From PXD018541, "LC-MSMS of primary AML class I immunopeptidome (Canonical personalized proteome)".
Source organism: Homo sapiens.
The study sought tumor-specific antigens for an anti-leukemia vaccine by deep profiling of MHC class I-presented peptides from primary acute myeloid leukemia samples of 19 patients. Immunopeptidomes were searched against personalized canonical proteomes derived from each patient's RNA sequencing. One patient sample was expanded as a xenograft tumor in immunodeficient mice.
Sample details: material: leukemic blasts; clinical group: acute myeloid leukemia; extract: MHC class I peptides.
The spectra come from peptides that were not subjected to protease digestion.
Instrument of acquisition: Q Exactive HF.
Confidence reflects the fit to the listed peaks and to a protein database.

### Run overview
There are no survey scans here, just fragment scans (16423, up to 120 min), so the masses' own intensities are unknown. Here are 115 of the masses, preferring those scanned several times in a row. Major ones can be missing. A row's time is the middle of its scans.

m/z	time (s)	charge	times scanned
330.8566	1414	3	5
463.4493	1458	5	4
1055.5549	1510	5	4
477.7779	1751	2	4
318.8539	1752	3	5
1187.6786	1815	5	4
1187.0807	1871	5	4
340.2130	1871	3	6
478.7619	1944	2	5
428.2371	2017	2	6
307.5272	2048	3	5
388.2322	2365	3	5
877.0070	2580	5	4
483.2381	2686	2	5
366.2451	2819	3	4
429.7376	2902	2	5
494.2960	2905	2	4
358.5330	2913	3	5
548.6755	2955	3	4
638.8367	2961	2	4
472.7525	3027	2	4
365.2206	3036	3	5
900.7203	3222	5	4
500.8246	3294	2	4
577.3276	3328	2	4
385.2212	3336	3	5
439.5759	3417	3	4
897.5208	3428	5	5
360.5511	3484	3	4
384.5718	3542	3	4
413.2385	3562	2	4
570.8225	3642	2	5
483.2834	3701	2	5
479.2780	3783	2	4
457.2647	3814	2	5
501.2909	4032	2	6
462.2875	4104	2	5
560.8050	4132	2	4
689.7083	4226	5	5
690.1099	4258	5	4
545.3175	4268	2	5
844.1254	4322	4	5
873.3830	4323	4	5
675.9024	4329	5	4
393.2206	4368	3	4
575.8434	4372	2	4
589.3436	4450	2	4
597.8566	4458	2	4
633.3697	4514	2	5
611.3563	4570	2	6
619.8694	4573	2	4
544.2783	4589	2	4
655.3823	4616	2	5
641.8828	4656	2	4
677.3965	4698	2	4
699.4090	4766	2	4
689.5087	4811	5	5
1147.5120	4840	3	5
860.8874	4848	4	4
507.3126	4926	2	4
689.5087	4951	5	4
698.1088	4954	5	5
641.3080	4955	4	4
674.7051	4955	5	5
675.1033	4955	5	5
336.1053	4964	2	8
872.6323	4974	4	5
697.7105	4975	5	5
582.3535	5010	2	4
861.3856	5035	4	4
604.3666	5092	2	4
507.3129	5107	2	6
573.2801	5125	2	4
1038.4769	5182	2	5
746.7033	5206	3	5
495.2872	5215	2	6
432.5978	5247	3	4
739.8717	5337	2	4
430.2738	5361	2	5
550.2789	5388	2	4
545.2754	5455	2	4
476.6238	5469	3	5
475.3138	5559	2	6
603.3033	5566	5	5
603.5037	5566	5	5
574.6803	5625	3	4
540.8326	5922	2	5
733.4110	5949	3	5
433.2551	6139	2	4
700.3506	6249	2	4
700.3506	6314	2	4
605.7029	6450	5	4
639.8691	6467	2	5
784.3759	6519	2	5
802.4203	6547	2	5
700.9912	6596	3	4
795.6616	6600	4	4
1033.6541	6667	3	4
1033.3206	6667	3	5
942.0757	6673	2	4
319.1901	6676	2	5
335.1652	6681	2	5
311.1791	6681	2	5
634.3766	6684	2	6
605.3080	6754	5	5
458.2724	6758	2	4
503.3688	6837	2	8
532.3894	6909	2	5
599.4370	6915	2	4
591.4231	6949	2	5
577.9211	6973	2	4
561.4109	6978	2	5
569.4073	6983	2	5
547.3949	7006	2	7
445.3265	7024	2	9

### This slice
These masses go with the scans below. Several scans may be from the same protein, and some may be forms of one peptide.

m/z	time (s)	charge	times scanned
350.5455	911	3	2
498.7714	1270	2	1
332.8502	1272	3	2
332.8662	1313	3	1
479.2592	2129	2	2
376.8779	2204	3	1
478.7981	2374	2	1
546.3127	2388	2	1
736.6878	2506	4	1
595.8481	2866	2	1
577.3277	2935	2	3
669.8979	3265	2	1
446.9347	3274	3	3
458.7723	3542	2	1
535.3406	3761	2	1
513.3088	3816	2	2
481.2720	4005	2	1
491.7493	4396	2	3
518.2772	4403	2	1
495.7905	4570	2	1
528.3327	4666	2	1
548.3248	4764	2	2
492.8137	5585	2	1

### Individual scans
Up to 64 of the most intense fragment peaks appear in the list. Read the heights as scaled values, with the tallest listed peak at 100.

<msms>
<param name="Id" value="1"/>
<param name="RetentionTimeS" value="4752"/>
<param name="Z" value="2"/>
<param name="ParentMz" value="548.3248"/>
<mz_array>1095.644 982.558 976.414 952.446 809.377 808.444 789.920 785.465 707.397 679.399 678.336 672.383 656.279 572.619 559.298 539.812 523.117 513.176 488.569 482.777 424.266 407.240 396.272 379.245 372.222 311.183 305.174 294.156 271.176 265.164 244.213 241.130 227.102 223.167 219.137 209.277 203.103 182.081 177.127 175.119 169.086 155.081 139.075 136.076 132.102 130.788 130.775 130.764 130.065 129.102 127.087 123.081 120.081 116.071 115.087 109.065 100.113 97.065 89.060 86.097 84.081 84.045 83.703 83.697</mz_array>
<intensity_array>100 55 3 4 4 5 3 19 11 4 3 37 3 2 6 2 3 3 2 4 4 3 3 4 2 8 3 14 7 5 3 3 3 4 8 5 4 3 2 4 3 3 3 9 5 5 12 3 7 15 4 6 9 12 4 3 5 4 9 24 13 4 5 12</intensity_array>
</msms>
Best candidate: GPRLPWTRL
Posterior probability: 0.99
Close rivals: none
From: Transmembrane protein 214 (TMEM214, Q6NUQ4)
Fragment annotation:
mz,ion
86.097,immonium L/I
127.087,a2
132.102,y1
155.081,b2
271.176,y2-NH3
294.156,b3-NH3
311.183,b3
372.222,y3-NH3
396.272,a4
407.240,b4-NH3
424.266,b4
482.777,b8++
539.812,precursor-NH3++
672.383,y5
679.399,a6
707.397,b6
785.465,y6
808.444,b7
1095.644,precursor

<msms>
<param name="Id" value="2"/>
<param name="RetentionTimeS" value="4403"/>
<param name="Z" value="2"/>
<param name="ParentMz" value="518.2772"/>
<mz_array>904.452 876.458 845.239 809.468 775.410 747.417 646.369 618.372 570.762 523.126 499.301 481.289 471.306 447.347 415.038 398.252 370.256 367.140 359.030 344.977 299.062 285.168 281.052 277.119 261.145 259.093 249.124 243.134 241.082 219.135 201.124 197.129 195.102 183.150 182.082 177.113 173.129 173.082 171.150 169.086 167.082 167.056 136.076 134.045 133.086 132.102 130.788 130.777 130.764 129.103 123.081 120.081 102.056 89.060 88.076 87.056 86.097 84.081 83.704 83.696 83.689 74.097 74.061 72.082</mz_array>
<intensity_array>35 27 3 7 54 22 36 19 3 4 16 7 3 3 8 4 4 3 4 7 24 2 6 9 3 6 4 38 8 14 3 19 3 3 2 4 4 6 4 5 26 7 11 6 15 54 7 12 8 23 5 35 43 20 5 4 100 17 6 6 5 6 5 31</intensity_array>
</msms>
Best candidate: RQLTFEEI
Posterior probability: 0.99
Close rivals: none
From: 26S proteasome non-ATPase regulatory subunit 13 (PSMD13, Q9UNM6)
Fragment annotation:
mz,ion
74.061,immonium T
86.097,immonium L/I
102.056,immonium E
120.081,immonium F
132.102,y1
241.082,EE-H2O internal
243.134,y2-H2O
249.124,TF internal
259.093,EE internal
261.145,y2
277.119,FE internal
285.168,b2
370.256,a3
398.252,b3
471.306,a4
481.289,b4-H2O
499.301,b4
618.372,a5
646.369,b5
747.417,a6
775.410,b6
876.458,a7
904.452,b7

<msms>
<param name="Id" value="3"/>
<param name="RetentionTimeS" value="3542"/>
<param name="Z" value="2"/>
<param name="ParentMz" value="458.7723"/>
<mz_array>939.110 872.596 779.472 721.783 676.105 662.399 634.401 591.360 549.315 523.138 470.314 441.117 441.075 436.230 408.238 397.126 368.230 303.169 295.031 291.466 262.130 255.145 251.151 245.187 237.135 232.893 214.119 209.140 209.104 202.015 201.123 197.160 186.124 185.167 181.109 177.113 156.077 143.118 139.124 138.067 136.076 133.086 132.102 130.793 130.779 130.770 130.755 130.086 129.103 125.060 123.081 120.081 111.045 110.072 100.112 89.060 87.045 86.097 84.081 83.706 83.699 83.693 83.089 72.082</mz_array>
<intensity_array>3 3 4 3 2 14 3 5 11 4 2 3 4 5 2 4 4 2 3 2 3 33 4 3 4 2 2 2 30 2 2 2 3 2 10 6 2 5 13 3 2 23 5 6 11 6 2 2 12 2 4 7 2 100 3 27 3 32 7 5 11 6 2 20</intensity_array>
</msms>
Best candidate: HAAGVLLHV
Posterior probability: 0.99
Close rivals: none
From: Probable palmitoyltransferase ZDHHC24 (ZDHHC24, Q6UX98)
Fragment annotation:
mz,ion
72.082,immonium V
86.097,immonium L/I
110.072,immonium H
181.109,a2
209.104,b2
237.135,y2-H2O
251.151,LH internal
255.145,y2
262.130,b3-H2O
368.230,y3
408.238,a5
436.230,b5
549.315,b6
634.401,a7
662.399,b7
779.472,y8

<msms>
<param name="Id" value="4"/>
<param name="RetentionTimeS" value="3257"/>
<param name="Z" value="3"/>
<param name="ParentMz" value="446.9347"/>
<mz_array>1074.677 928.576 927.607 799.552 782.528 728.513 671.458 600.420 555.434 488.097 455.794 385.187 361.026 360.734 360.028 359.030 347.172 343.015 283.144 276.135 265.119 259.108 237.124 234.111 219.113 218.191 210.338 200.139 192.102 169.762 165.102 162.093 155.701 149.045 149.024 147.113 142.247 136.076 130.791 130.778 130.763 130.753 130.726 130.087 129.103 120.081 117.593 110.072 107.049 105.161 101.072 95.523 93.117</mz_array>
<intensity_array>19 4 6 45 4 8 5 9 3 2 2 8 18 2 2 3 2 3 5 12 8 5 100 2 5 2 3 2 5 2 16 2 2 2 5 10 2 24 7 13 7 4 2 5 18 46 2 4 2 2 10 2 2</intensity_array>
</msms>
Best candidate: TYFQAKIRALK
Posterior probability: 0.99
Close rivals: none
From: Sulfhydryl oxidase 1 (QSOX1, O00391)
Fragment annotation:
mz,ion
101.072,immonium Q
120.081,immonium F
129.103,y1-H2O
130.087,y1-NH3
136.076,immonium Y
147.113,y1
200.139,AK internal
237.124,a2
265.119,b2
276.135,FQ internal
347.172,FQA internal
455.794,y8-NH3++
600.420,y5
728.513,y6
782.528,y7-NH3
799.552,y7
927.607,y8
1074.677,y9

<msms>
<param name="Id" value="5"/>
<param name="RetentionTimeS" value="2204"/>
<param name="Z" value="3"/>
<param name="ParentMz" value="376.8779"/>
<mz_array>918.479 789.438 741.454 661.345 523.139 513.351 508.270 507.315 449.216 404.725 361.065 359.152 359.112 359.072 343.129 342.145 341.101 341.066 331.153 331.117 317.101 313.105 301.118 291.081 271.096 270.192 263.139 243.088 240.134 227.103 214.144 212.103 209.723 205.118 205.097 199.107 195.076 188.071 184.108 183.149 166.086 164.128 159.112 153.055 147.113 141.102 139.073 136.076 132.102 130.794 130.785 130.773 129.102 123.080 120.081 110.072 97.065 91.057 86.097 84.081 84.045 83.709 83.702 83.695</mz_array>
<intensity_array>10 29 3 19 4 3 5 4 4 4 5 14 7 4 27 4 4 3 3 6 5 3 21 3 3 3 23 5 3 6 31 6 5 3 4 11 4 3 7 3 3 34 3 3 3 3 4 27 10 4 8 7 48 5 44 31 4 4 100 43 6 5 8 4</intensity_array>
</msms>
Best candidate: LPEKNRQML
Posterior probability: 0.99
Close rivals: none
From: Rho GTPase-activating protein 26 (ARHGAP26, Q9UNA1)
Fragment annotation:
mz,ion
84.045,immonium E-H2O
84.081,immonium K-NH3
86.097,immonium L/I
132.102,y1
183.149,a2
263.139,y2
508.270,y8++
661.345,y5
789.438,y6
918.479,y7

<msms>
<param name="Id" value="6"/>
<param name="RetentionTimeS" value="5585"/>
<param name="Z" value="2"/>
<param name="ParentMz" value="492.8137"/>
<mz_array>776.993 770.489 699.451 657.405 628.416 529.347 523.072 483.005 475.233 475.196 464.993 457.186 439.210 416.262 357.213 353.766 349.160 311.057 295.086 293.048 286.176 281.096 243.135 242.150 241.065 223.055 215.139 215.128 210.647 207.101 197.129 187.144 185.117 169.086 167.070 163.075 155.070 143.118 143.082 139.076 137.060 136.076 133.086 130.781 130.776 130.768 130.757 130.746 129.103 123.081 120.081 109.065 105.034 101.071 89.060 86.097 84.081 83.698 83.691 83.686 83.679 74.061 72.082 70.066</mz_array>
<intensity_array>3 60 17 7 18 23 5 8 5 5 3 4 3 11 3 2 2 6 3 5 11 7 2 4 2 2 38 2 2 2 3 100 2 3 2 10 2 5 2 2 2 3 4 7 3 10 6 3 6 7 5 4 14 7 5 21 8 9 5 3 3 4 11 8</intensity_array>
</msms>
Best candidate: TLAAVLQRI
Posterior probability: 0.98
Close rivals: none
From: Hexokinase-2 (HK2, P52789)
Fragment annotation:
mz,ion
72.082,immonium V
74.061,a1
86.097,immonium L/I
101.071,immonium Q
143.082,AA internal
187.144,a2
197.129,b2-H2O
215.139,b2
242.150,LQ internal
286.176,b3
357.213,b4
416.262,y3
529.347,y4
628.416,y5
699.451,y6
770.489,y7

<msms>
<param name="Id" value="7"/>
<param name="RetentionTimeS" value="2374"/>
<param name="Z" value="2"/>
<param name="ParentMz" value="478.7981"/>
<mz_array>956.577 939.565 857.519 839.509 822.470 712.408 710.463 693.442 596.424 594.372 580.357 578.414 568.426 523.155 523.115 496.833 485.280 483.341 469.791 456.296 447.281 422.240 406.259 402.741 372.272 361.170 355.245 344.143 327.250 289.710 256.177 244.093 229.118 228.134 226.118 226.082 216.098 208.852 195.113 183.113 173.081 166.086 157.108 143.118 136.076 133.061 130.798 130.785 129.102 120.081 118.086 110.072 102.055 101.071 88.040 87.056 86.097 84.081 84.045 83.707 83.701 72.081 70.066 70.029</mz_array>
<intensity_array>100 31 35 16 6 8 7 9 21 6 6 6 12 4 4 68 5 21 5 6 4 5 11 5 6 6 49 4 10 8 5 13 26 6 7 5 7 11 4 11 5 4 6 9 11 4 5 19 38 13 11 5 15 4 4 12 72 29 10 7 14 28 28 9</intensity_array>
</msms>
Best candidate: RVVKLNEV
Posterior probability: 0.99
Close rivals: none
From: S-adenosylhomocysteine hydrolase-like protein 1 (AHCYL1, O43865)
Fragment annotation:
mz,ion
72.081,immonium V
84.045,immonium E-H2O
84.081,immonium K-NH3
86.097,immonium L/I
87.056,immonium N
102.055,immonium E
118.086,y1
229.118,y2-H2O
256.177,b2
289.710,b5-H2O++
327.250,a3
344.143,y3-NH3
355.245,b3
361.170,y3
469.791,precursor-H2O++
483.341,b4
568.426,a5
578.414,b5-H2O
596.424,b5
693.442,b6-NH3
710.463,b6
839.509,b7

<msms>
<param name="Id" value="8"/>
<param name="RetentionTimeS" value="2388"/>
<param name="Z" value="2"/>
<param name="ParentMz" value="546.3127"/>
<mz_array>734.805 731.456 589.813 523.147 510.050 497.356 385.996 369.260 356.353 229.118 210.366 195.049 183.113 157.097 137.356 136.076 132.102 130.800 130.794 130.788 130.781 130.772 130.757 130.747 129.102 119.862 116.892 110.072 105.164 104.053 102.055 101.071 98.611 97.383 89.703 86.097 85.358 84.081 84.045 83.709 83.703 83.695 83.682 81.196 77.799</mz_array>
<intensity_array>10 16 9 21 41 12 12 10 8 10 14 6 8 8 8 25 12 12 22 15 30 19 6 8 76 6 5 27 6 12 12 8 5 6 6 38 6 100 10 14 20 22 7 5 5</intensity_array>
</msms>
Best candidate: no peptide assigned

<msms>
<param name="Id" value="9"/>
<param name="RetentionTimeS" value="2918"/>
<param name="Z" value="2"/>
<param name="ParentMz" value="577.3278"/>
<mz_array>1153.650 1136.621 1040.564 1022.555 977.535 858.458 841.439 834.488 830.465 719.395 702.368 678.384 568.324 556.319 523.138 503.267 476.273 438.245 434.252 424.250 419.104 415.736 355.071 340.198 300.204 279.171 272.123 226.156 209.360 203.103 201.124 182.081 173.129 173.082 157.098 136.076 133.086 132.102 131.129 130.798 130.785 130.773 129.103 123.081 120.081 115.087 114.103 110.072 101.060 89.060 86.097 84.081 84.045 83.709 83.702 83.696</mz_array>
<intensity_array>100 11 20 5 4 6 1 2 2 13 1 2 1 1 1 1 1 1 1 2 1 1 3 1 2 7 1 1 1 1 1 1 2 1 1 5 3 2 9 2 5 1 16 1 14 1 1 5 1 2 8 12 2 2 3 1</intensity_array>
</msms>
Best candidate: YRRKDGVFL
Posterior probability: 0.99
Close rivals: none
From: Large ribosomal subunit protein uL14 (RPL23, P62829)
Fragment annotation:
mz,ion
84.081,immonium K-NH3
86.097,immonium L/I
120.081,immonium F
132.102,y1
136.076,immonium Y
272.123,DGV internal
279.171,y2
438.245,b7++
476.273,b3
503.267,b8-NH3++
568.324,precursor-H2O++
678.384,y6
702.368,b5-NH3
719.395,b5
834.488,y7
858.458,b7-NH3
1022.555,b8
1153.650,precursor

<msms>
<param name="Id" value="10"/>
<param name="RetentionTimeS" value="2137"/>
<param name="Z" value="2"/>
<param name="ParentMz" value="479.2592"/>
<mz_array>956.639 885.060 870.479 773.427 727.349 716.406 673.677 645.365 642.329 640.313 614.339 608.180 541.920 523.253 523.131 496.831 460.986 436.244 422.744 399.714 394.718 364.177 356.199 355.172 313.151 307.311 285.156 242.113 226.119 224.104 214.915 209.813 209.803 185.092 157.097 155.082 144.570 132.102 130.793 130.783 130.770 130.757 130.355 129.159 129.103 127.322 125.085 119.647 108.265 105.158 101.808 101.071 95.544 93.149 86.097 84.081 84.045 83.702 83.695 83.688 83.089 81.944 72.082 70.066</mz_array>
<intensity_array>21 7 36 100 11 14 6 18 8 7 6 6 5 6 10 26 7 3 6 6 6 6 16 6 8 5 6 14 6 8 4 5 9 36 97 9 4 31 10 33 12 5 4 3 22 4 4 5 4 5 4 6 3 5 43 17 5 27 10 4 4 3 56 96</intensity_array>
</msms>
Best candidate: SPGAGRNSVL
Posterior probability: 0.99
Close rivals: none
From: Interleukin-17 receptor A (IL17RA, Q96F46)
Fragment annotation:
mz,ion
70.066,immonium P
72.082,immonium V
86.097,immonium L/I
132.102,y1
155.082,PG internal
157.097,a2
185.092,b2
224.104,b3-H2O
226.119,PGA internal
242.113,b3
285.156,a4
313.151,b4
355.172,b8-H2O++
364.177,b8++
640.313,b7
645.365,y6
716.406,y7
727.349,b8
773.427,y8
870.479,y9

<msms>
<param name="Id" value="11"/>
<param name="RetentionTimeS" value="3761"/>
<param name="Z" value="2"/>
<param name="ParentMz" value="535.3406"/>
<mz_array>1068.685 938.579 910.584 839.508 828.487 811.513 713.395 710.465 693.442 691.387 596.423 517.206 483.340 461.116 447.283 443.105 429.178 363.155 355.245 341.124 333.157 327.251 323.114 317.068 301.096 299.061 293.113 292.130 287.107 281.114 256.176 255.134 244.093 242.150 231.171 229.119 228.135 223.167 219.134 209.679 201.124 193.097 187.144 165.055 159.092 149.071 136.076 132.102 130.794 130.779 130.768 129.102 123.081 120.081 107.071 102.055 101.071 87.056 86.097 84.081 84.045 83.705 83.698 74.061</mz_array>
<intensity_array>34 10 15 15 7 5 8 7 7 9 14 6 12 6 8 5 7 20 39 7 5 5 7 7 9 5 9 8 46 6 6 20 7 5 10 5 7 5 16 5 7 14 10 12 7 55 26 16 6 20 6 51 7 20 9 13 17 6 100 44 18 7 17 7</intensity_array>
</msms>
Compared with scan 7, the neutral mass is about 113.09 Da heavier. The peaks in common include scan 7's b2, b3, b4, b5, b6 and b7. Shifted by that mass: scan 7's y1 to 231.171 (y2 here).
Best candidate: RVVKLNEVI
Posterior probability: 0.99
Close rivals: none
From: S-adenosylhomocysteine hydrolase-like protein 1 (AHCYL1, O43865)
Fragment annotation:
mz,ion
84.045,immonium E-H2O
84.081,immonium K-NH3
86.097,immonium L/I
87.056,immonium N
102.055,immonium E
132.102,y1
231.171,y2
256.176,b2
327.251,a3
355.245,b3
483.340,b4
596.423,b5
693.442,b6-NH3
710.465,b6
811.513,a7
839.508,b7
910.584,a8
938.579,b8

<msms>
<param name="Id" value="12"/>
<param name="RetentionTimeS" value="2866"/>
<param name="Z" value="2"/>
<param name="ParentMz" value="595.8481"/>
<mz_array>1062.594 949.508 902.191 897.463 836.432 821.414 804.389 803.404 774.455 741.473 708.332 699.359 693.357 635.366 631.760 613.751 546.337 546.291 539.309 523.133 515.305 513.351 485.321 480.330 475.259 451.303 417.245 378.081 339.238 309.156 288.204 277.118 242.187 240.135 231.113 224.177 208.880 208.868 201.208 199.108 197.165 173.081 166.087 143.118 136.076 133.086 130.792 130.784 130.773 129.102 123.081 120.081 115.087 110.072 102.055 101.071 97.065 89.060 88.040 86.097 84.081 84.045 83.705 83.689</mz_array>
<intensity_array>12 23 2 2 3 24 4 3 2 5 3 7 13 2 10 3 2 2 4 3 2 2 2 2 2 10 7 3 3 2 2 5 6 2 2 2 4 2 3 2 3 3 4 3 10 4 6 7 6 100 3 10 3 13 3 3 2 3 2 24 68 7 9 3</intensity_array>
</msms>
Best candidate: KLKQFEERL
Posterior probability: 0.99
Close rivals: none
From: Eukaryotic translation initiation factor 3 subunit A (EIF3A, Q14152)
Fragment annotation:
mz,ion
84.045,immonium E-H2O
84.081,immonium K-NH3
86.097,immonium L/I
101.071,immonium Q
102.055,immonium E
120.081,immonium F
224.177,b2-H2O
242.187,b2
288.204,y2
417.245,y3
475.259,y7++
480.330,b4-H2O
546.291,y4
693.357,y5
774.455,b6
803.404,y6-H2O
804.389,y6-NH3
821.414,y6
949.508,y7
1062.594,y8

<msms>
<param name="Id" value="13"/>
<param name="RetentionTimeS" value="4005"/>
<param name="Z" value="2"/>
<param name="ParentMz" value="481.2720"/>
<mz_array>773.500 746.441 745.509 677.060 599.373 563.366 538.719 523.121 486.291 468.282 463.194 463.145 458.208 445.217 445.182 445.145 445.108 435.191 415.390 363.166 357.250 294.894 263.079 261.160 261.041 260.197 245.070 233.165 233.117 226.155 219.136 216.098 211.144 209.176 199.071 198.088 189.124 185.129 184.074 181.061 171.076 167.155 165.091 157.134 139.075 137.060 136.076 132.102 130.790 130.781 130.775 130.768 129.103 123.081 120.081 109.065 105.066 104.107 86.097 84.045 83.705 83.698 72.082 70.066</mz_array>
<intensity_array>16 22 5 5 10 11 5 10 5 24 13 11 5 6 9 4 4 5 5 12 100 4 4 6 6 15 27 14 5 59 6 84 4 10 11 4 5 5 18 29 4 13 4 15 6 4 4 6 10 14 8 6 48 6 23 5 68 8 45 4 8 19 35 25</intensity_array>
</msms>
Best candidate: SQFIEPKI
Posterior probability: 0.99
Close rivals: none
From: Zinc finger and BTB domain-containing protein 12 (ZBTB12, Q9Y330)
Fragment annotation:
mz,ion
70.066,immonium P
84.045,immonium E-H2O
86.097,immonium L/I
120.081,immonium F
132.102,y1
198.088,b2-H2O
199.071,b2-NH3
216.098,b2
260.197,y2
357.250,y3
363.166,b3
468.282,y4-H2O
486.291,y4
599.373,y5
746.441,y6

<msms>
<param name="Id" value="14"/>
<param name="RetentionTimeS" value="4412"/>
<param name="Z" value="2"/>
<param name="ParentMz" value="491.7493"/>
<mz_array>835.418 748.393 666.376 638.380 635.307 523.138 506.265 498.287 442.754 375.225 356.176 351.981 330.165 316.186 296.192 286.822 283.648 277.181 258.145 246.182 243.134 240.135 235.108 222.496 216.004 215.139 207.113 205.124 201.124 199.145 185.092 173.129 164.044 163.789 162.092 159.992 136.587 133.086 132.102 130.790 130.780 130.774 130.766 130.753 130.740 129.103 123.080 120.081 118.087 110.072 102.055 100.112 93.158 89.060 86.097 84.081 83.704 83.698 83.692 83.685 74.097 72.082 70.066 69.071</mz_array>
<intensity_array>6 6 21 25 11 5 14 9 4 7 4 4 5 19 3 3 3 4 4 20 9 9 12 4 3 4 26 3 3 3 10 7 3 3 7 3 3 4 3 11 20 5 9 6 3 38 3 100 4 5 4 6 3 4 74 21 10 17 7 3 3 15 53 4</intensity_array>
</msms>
Best candidate: FSIEMEKV
Posterior probability: 0.99
Close rivals: none
From: Nuclear receptor coactivator 4 (NCOA4, Q13772)
Fragment annotation:
mz,ion
72.082,immonium V
84.081,immonium K-NH3
86.097,immonium L/I
102.055,immonium E
118.087,y1
120.081,immonium F
173.129,SI-CO internal
201.124,SI internal
207.113,a2
215.139,IE-CO internal
235.108,b2
240.135,EK-H2O internal
243.134,IE internal
246.182,y2
258.145,EK internal
330.165,SIE internal
375.225,y3
506.265,y4
635.307,y5
748.393,y6
835.418,y7

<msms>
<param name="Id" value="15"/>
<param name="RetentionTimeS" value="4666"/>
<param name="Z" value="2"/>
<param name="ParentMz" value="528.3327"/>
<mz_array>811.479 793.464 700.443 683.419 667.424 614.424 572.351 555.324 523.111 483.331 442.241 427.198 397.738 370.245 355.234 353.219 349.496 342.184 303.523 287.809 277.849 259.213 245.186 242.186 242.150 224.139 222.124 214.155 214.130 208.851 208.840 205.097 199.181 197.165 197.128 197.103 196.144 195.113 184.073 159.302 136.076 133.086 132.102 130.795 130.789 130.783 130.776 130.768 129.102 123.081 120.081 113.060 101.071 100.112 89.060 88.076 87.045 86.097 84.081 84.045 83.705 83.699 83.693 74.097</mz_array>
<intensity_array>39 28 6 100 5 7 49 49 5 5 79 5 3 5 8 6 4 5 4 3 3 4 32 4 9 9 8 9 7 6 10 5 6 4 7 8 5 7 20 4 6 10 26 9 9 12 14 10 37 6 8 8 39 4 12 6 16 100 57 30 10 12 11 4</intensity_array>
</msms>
Best candidate: GRIDIKQLI
Posterior probability: 0.99
Close rivals: none
From: Sterol O-acyltransferase 1 (SOAT1, P35610)
Fragment annotation:
mz,ion
84.045,immonium Q-NH3
84.081,immonium K-NH3
86.097,immonium L/I
101.071,immonium Q
132.102,y1
197.103,b2-NH3
214.130,b2
214.155,QL-CO internal
242.150,QL internal
242.186,IK internal
245.186,y2
355.234,y3-H2O
370.245,IKQ internal
442.241,b4
483.331,y4-H2O
555.324,b5
614.424,y5
683.419,b6
793.464,b7-H2O
811.479,b7

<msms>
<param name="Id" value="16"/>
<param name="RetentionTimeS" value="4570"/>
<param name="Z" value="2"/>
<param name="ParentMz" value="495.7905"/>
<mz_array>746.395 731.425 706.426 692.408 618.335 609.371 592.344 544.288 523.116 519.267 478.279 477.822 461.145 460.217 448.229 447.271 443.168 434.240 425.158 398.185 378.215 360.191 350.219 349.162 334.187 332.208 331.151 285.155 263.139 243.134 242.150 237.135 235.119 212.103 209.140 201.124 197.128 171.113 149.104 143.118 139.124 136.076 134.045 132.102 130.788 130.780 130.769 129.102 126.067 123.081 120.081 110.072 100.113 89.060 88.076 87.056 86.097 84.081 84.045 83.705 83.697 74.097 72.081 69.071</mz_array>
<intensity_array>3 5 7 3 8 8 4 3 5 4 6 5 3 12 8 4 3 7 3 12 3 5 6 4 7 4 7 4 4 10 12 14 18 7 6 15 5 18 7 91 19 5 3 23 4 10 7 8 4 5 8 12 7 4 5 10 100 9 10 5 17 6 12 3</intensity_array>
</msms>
Best candidate: GINPHVLQI
Posterior probability: 0.99
Close rivals: none
From: Nuclear pore complex protein Nup98-Nup96 (NUP98, P52948)
Fragment annotation:
mz,ion
72.081,immonium V
84.045,immonium Q-NH3
86.097,immonium L/I
87.056,immonium N
110.072,immonium H
132.102,y1
143.118,a2
171.113,b2
209.140,HV-CO internal
212.103,NP internal
235.119,PH internal
237.135,HV internal
242.150,y2-H2O
243.134,y2-NH3
285.155,b3
334.187,PHV internal
349.162,NPH internal
350.219,HVL internal
447.271,PHVL internal
448.229,NPHV internal
478.279,HVLQ internal
519.267,b5
592.344,y5-NH3
609.371,y5
618.335,b6
706.426,y6
731.425,b7

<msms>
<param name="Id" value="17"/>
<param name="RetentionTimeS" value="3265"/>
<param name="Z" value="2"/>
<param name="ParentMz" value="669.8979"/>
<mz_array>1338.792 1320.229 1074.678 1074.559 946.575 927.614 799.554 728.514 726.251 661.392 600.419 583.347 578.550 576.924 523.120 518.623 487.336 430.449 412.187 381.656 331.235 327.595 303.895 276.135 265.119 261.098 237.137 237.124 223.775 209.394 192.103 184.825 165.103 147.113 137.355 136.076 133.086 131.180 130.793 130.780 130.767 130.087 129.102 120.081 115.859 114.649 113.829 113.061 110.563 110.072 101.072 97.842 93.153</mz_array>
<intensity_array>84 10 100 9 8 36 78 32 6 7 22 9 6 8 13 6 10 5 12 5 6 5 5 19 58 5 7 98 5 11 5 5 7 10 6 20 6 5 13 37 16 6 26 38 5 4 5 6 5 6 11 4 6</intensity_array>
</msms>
Same neutral mass as scan 4, at another charge and at about the same time. Shared peaks include scan 4's b2, y1, y5, y6, y7, y8 and y9.
Best candidate: TYFQAKIRALK
Posterior probability: 0.99
Close rivals: none
From: Sulfhydryl oxidase 1 (QSOX1, O00391)
Fragment annotation:
mz,ion
101.072,immonium Q
120.081,immonium F
129.102,y1-H2O
130.087,y1-NH3
136.076,immonium Y
147.113,y1
237.124,a2
265.119,b2
276.135,FQ internal
331.235,y3
412.187,b3
487.336,y4
600.419,y5
661.392,precursor-NH3++
728.514,y6
799.554,y7
927.614,y8
1074.678,y9
1338.792,precursor

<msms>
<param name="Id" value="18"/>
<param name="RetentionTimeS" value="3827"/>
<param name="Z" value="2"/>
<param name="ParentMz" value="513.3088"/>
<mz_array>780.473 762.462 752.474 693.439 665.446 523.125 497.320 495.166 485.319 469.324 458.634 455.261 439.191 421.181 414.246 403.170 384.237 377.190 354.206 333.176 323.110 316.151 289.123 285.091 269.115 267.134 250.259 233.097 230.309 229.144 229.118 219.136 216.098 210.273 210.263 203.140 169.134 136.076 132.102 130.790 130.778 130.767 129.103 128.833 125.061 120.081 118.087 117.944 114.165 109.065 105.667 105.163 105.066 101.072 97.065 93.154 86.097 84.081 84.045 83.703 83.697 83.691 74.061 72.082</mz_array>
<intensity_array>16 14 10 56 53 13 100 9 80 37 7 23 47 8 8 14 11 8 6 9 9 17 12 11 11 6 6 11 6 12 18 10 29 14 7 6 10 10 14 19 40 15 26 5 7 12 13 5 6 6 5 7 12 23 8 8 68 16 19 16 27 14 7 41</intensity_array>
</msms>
Best candidate: RLNIPVSQV
Posterior probability: 0.99
Close rivals: none
From: Sodium/potassium-transporting ATPase subunit alpha-1 (ATP1A1, P05023) (or a close relative)
Fragment annotation:
mz,ion
72.082,immonium V
84.045,immonium Q-NH3
86.097,immonium L/I
101.072,immonium Q
118.087,y1
229.118,y2-NH3
316.151,y3-NH3
333.176,y3
384.237,b3
469.324,a4
497.320,b4
665.446,a6
693.439,b6
752.474,a7
762.462,b7-H2O
780.473,b7

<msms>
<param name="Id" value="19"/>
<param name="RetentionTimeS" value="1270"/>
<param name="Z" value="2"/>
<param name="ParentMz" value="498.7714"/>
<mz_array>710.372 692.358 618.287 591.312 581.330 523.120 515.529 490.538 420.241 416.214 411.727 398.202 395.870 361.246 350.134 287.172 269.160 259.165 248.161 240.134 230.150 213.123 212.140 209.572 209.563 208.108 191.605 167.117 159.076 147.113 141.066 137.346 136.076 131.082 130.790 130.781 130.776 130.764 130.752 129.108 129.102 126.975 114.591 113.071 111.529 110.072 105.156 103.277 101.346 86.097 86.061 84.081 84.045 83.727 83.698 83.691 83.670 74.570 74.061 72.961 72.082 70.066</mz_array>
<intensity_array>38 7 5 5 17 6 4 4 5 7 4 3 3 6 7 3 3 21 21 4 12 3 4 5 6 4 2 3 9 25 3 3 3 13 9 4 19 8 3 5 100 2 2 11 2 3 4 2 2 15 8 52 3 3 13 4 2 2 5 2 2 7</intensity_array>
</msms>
Best candidate: GTKEGYLTK
Posterior probability: 0.99
Close rivals: none
From: Dual adapter for phosphotyrosine and 3-phosphotyrosine and 3-phosphoinositide (DAPP1, Q9UN19)
Fragment annotation:
mz,ion
74.061,immonium T
84.045,immonium E-H2O
84.081,immonium K-NH3
86.097,immonium L/I
129.102,y1-H2O
131.082,a2
136.076,immonium Y
141.066,b2-H2O
147.113,y1
159.076,b2
230.150,y2-H2O
248.161,y2
269.160,b3-H2O
287.172,b3
350.134,EGY internal
361.246,y3
398.202,b4-H2O
416.214,b4
581.330,y5
618.287,b6-H2O
692.358,y6-H2O
710.372,y6

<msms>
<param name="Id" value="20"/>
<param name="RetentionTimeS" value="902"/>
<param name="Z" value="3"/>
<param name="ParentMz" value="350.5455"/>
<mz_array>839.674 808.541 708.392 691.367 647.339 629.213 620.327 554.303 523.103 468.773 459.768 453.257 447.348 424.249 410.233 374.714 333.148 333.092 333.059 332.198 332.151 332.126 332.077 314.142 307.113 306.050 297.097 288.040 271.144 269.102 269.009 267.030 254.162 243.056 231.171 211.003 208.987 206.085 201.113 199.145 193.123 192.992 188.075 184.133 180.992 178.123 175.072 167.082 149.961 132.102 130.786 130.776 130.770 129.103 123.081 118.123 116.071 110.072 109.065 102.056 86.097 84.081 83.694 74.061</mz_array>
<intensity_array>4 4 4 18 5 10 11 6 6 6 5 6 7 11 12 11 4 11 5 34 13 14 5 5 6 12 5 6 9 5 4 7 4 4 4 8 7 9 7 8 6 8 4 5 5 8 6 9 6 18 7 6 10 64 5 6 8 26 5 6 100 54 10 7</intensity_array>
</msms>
Best candidate: APRQTHKVI
Posterior probability: 0.99
Close rivals: none
From: Guanidinoacetate N-methyltransferase (GAMT, Q14353)
Fragment annotation:
mz,ion
74.061,immonium T
84.081,immonium K-NH3
86.097,immonium L/I
110.072,immonium H
132.102,y1
231.171,y2
410.233,b7++
453.257,b4
459.768,b8++
554.303,b5
620.327,PRQTH internal
691.367,b6

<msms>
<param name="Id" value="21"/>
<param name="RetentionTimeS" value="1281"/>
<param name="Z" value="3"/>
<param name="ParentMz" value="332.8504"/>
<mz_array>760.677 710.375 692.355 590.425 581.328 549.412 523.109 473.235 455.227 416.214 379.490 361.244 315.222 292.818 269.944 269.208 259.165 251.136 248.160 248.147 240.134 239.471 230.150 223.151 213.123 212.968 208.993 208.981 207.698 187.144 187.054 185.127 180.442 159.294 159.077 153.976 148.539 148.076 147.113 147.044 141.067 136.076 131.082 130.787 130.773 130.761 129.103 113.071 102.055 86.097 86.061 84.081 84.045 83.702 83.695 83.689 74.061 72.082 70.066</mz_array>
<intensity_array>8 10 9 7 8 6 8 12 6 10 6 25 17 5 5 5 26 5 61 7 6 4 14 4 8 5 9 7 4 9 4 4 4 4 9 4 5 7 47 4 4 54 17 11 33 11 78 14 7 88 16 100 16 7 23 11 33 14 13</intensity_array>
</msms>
Same neutral mass as scan 19, at another charge and at about the same time. The peaks in common include scan 19's b2, b4, y1, y2, y3, y5 and y6.
Best candidate: GTKEGYLTK
Posterior probability: 0.99
Close rivals: none
From: Dual adapter for phosphotyrosine and 3-phosphotyrosine and 3-phosphoinositide (DAPP1, Q9UN19)
Fragment annotation:
mz,ion
74.061,y1++
84.045,immonium E-H2O
84.081,immonium K-NH3
86.097,immonium L/I
102.055,immonium E
129.103,y1-H2O
131.082,a2
136.076,immonium Y
141.067,b2-H2O
147.113,y1
159.077,b2
230.150,y2-H2O
248.160,y2
361.244,y3
416.214,b4
455.227,b5-H2O
473.235,b5
581.328,y5
692.355,y6-H2O
710.375,y6

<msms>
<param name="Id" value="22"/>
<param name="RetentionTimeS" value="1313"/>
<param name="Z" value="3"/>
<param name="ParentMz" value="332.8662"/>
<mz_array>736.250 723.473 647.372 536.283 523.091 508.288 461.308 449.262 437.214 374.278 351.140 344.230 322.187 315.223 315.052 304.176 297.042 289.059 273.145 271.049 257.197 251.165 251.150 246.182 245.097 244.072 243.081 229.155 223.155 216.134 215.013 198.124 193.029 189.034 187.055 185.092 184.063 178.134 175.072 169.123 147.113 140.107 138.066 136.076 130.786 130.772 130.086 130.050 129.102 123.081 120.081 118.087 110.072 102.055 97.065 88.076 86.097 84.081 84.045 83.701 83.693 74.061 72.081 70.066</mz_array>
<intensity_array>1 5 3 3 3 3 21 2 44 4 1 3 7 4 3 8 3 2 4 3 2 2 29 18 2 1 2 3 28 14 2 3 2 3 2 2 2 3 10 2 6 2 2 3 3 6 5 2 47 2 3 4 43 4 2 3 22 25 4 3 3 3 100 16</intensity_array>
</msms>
Best candidate: HIADVSKKV
Posterior probability: 0.99
Close rivals: none
From: Syntaxin-binding protein 2 (STXBP2, Q15833)
Fragment annotation:
mz,ion
72.081,immonium V
84.081,immonium K-NH3
86.097,immonium L/I
110.072,immonium H
118.087,y1
198.124,SK-H2O internal
216.134,SK internal
223.155,a2
229.155,y2-NH3
246.182,y2
251.150,b2
257.197,KK internal
304.176,b3-H2O
322.187,b3
344.230,SKK internal
374.278,y3
437.214,b4
461.308,y4
508.288,a5
536.283,b5

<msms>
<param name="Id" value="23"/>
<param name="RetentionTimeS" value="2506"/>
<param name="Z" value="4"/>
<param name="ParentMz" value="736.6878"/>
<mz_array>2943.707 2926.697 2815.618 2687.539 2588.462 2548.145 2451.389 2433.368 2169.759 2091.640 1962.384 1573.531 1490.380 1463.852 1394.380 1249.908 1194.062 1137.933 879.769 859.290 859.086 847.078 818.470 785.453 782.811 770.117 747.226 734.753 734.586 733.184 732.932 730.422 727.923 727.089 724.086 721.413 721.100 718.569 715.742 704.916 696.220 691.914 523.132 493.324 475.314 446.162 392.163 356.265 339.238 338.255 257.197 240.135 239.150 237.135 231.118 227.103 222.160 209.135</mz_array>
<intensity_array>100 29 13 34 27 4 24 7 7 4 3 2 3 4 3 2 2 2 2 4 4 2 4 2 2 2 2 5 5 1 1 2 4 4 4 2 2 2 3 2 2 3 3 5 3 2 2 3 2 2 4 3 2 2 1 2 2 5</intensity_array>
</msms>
Best candidate: KKVHPAVVIRQRKSYRRKDGVFLY
Posterior probability: 0.90
Close rivals: none
From: Large ribosomal subunit protein uL14 (RPL23, P62829)
Fragment annotation:
mz,ion
257.197,b2
338.255,b3-H2O
339.238,b3-NH3
356.265,b3
475.314,b4-H2O
493.324,b4
782.811,b19+++
785.453,y19+++
2433.368,y20-H2O
2451.389,y20
2588.462,y21
2687.539,y22
2815.618,y23
2943.707,precursor

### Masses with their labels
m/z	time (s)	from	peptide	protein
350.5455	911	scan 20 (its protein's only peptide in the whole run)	APRQTHKVI	GAMT (rests on one peptide)
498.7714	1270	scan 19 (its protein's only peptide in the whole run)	GTKEGYLTK	DAPP1 (rests on one peptide)
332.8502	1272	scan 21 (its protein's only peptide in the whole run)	GTKEGYLTK	DAPP1 (rests on one peptide)
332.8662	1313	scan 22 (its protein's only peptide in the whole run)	HIADVSKKV	STXBP2 (rests on one peptide)
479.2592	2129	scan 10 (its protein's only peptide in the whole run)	SPGAGRNSVL	IL17RA (rests on one peptide)
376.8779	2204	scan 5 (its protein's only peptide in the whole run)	LPEKNRQML	ARHGAP26 (rests on one peptide)
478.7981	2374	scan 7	RVVKLNEV	AHCYL1
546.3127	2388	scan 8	unlabelled	-
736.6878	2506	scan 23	KKVHPAVVIRQRKSYRRKDGVFLY	RPL23
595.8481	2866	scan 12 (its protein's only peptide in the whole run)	KLKQFEERL	EIF3A (rests on one peptide)
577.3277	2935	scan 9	YRRKDGVFL	RPL23
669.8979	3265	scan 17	TYFQAKIRALK	QSOX1
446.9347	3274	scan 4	TYFQAKIRALK	QSOX1
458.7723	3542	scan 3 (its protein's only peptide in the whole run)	HAAGVLLHV	ZDHHC24 (rests on one peptide)
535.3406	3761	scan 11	RVVKLNEVI	AHCYL1
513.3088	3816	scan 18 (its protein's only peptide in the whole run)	RLNIPVSQV	ATP1A1 (or a close relative) (rests on one peptide)
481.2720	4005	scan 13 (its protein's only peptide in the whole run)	SQFIEPKI	ZBTB12 (rests on one peptide)
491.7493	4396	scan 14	FSIEMEKV	NCOA4
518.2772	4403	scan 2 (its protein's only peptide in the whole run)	RQLTFEEI	PSMD13 (rests on one peptide)
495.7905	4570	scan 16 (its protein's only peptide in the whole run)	GINPHVLQI	NUP98 (rests on one peptide)
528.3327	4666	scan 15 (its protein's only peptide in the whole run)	GRIDIKQLI	SOAT1 (rests on one peptide)
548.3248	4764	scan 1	GPRLPWTRL	TMEM214
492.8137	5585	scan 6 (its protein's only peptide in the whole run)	TLAAVLQRI	HK2 (rests on one peptide)

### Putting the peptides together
- Scans 7 and 11: 2 peptides of S-adenosylhomocysteine hydrolase-like protein 1 (AHCYL1, O43865). These scans cover residues 356-364 of its 530 residues.
- Scans 9 and 23: 2 peptides of Large ribosomal subunit protein uL14 (RPL23, P62829). These scans cover residues 74-97 of its 140 residues.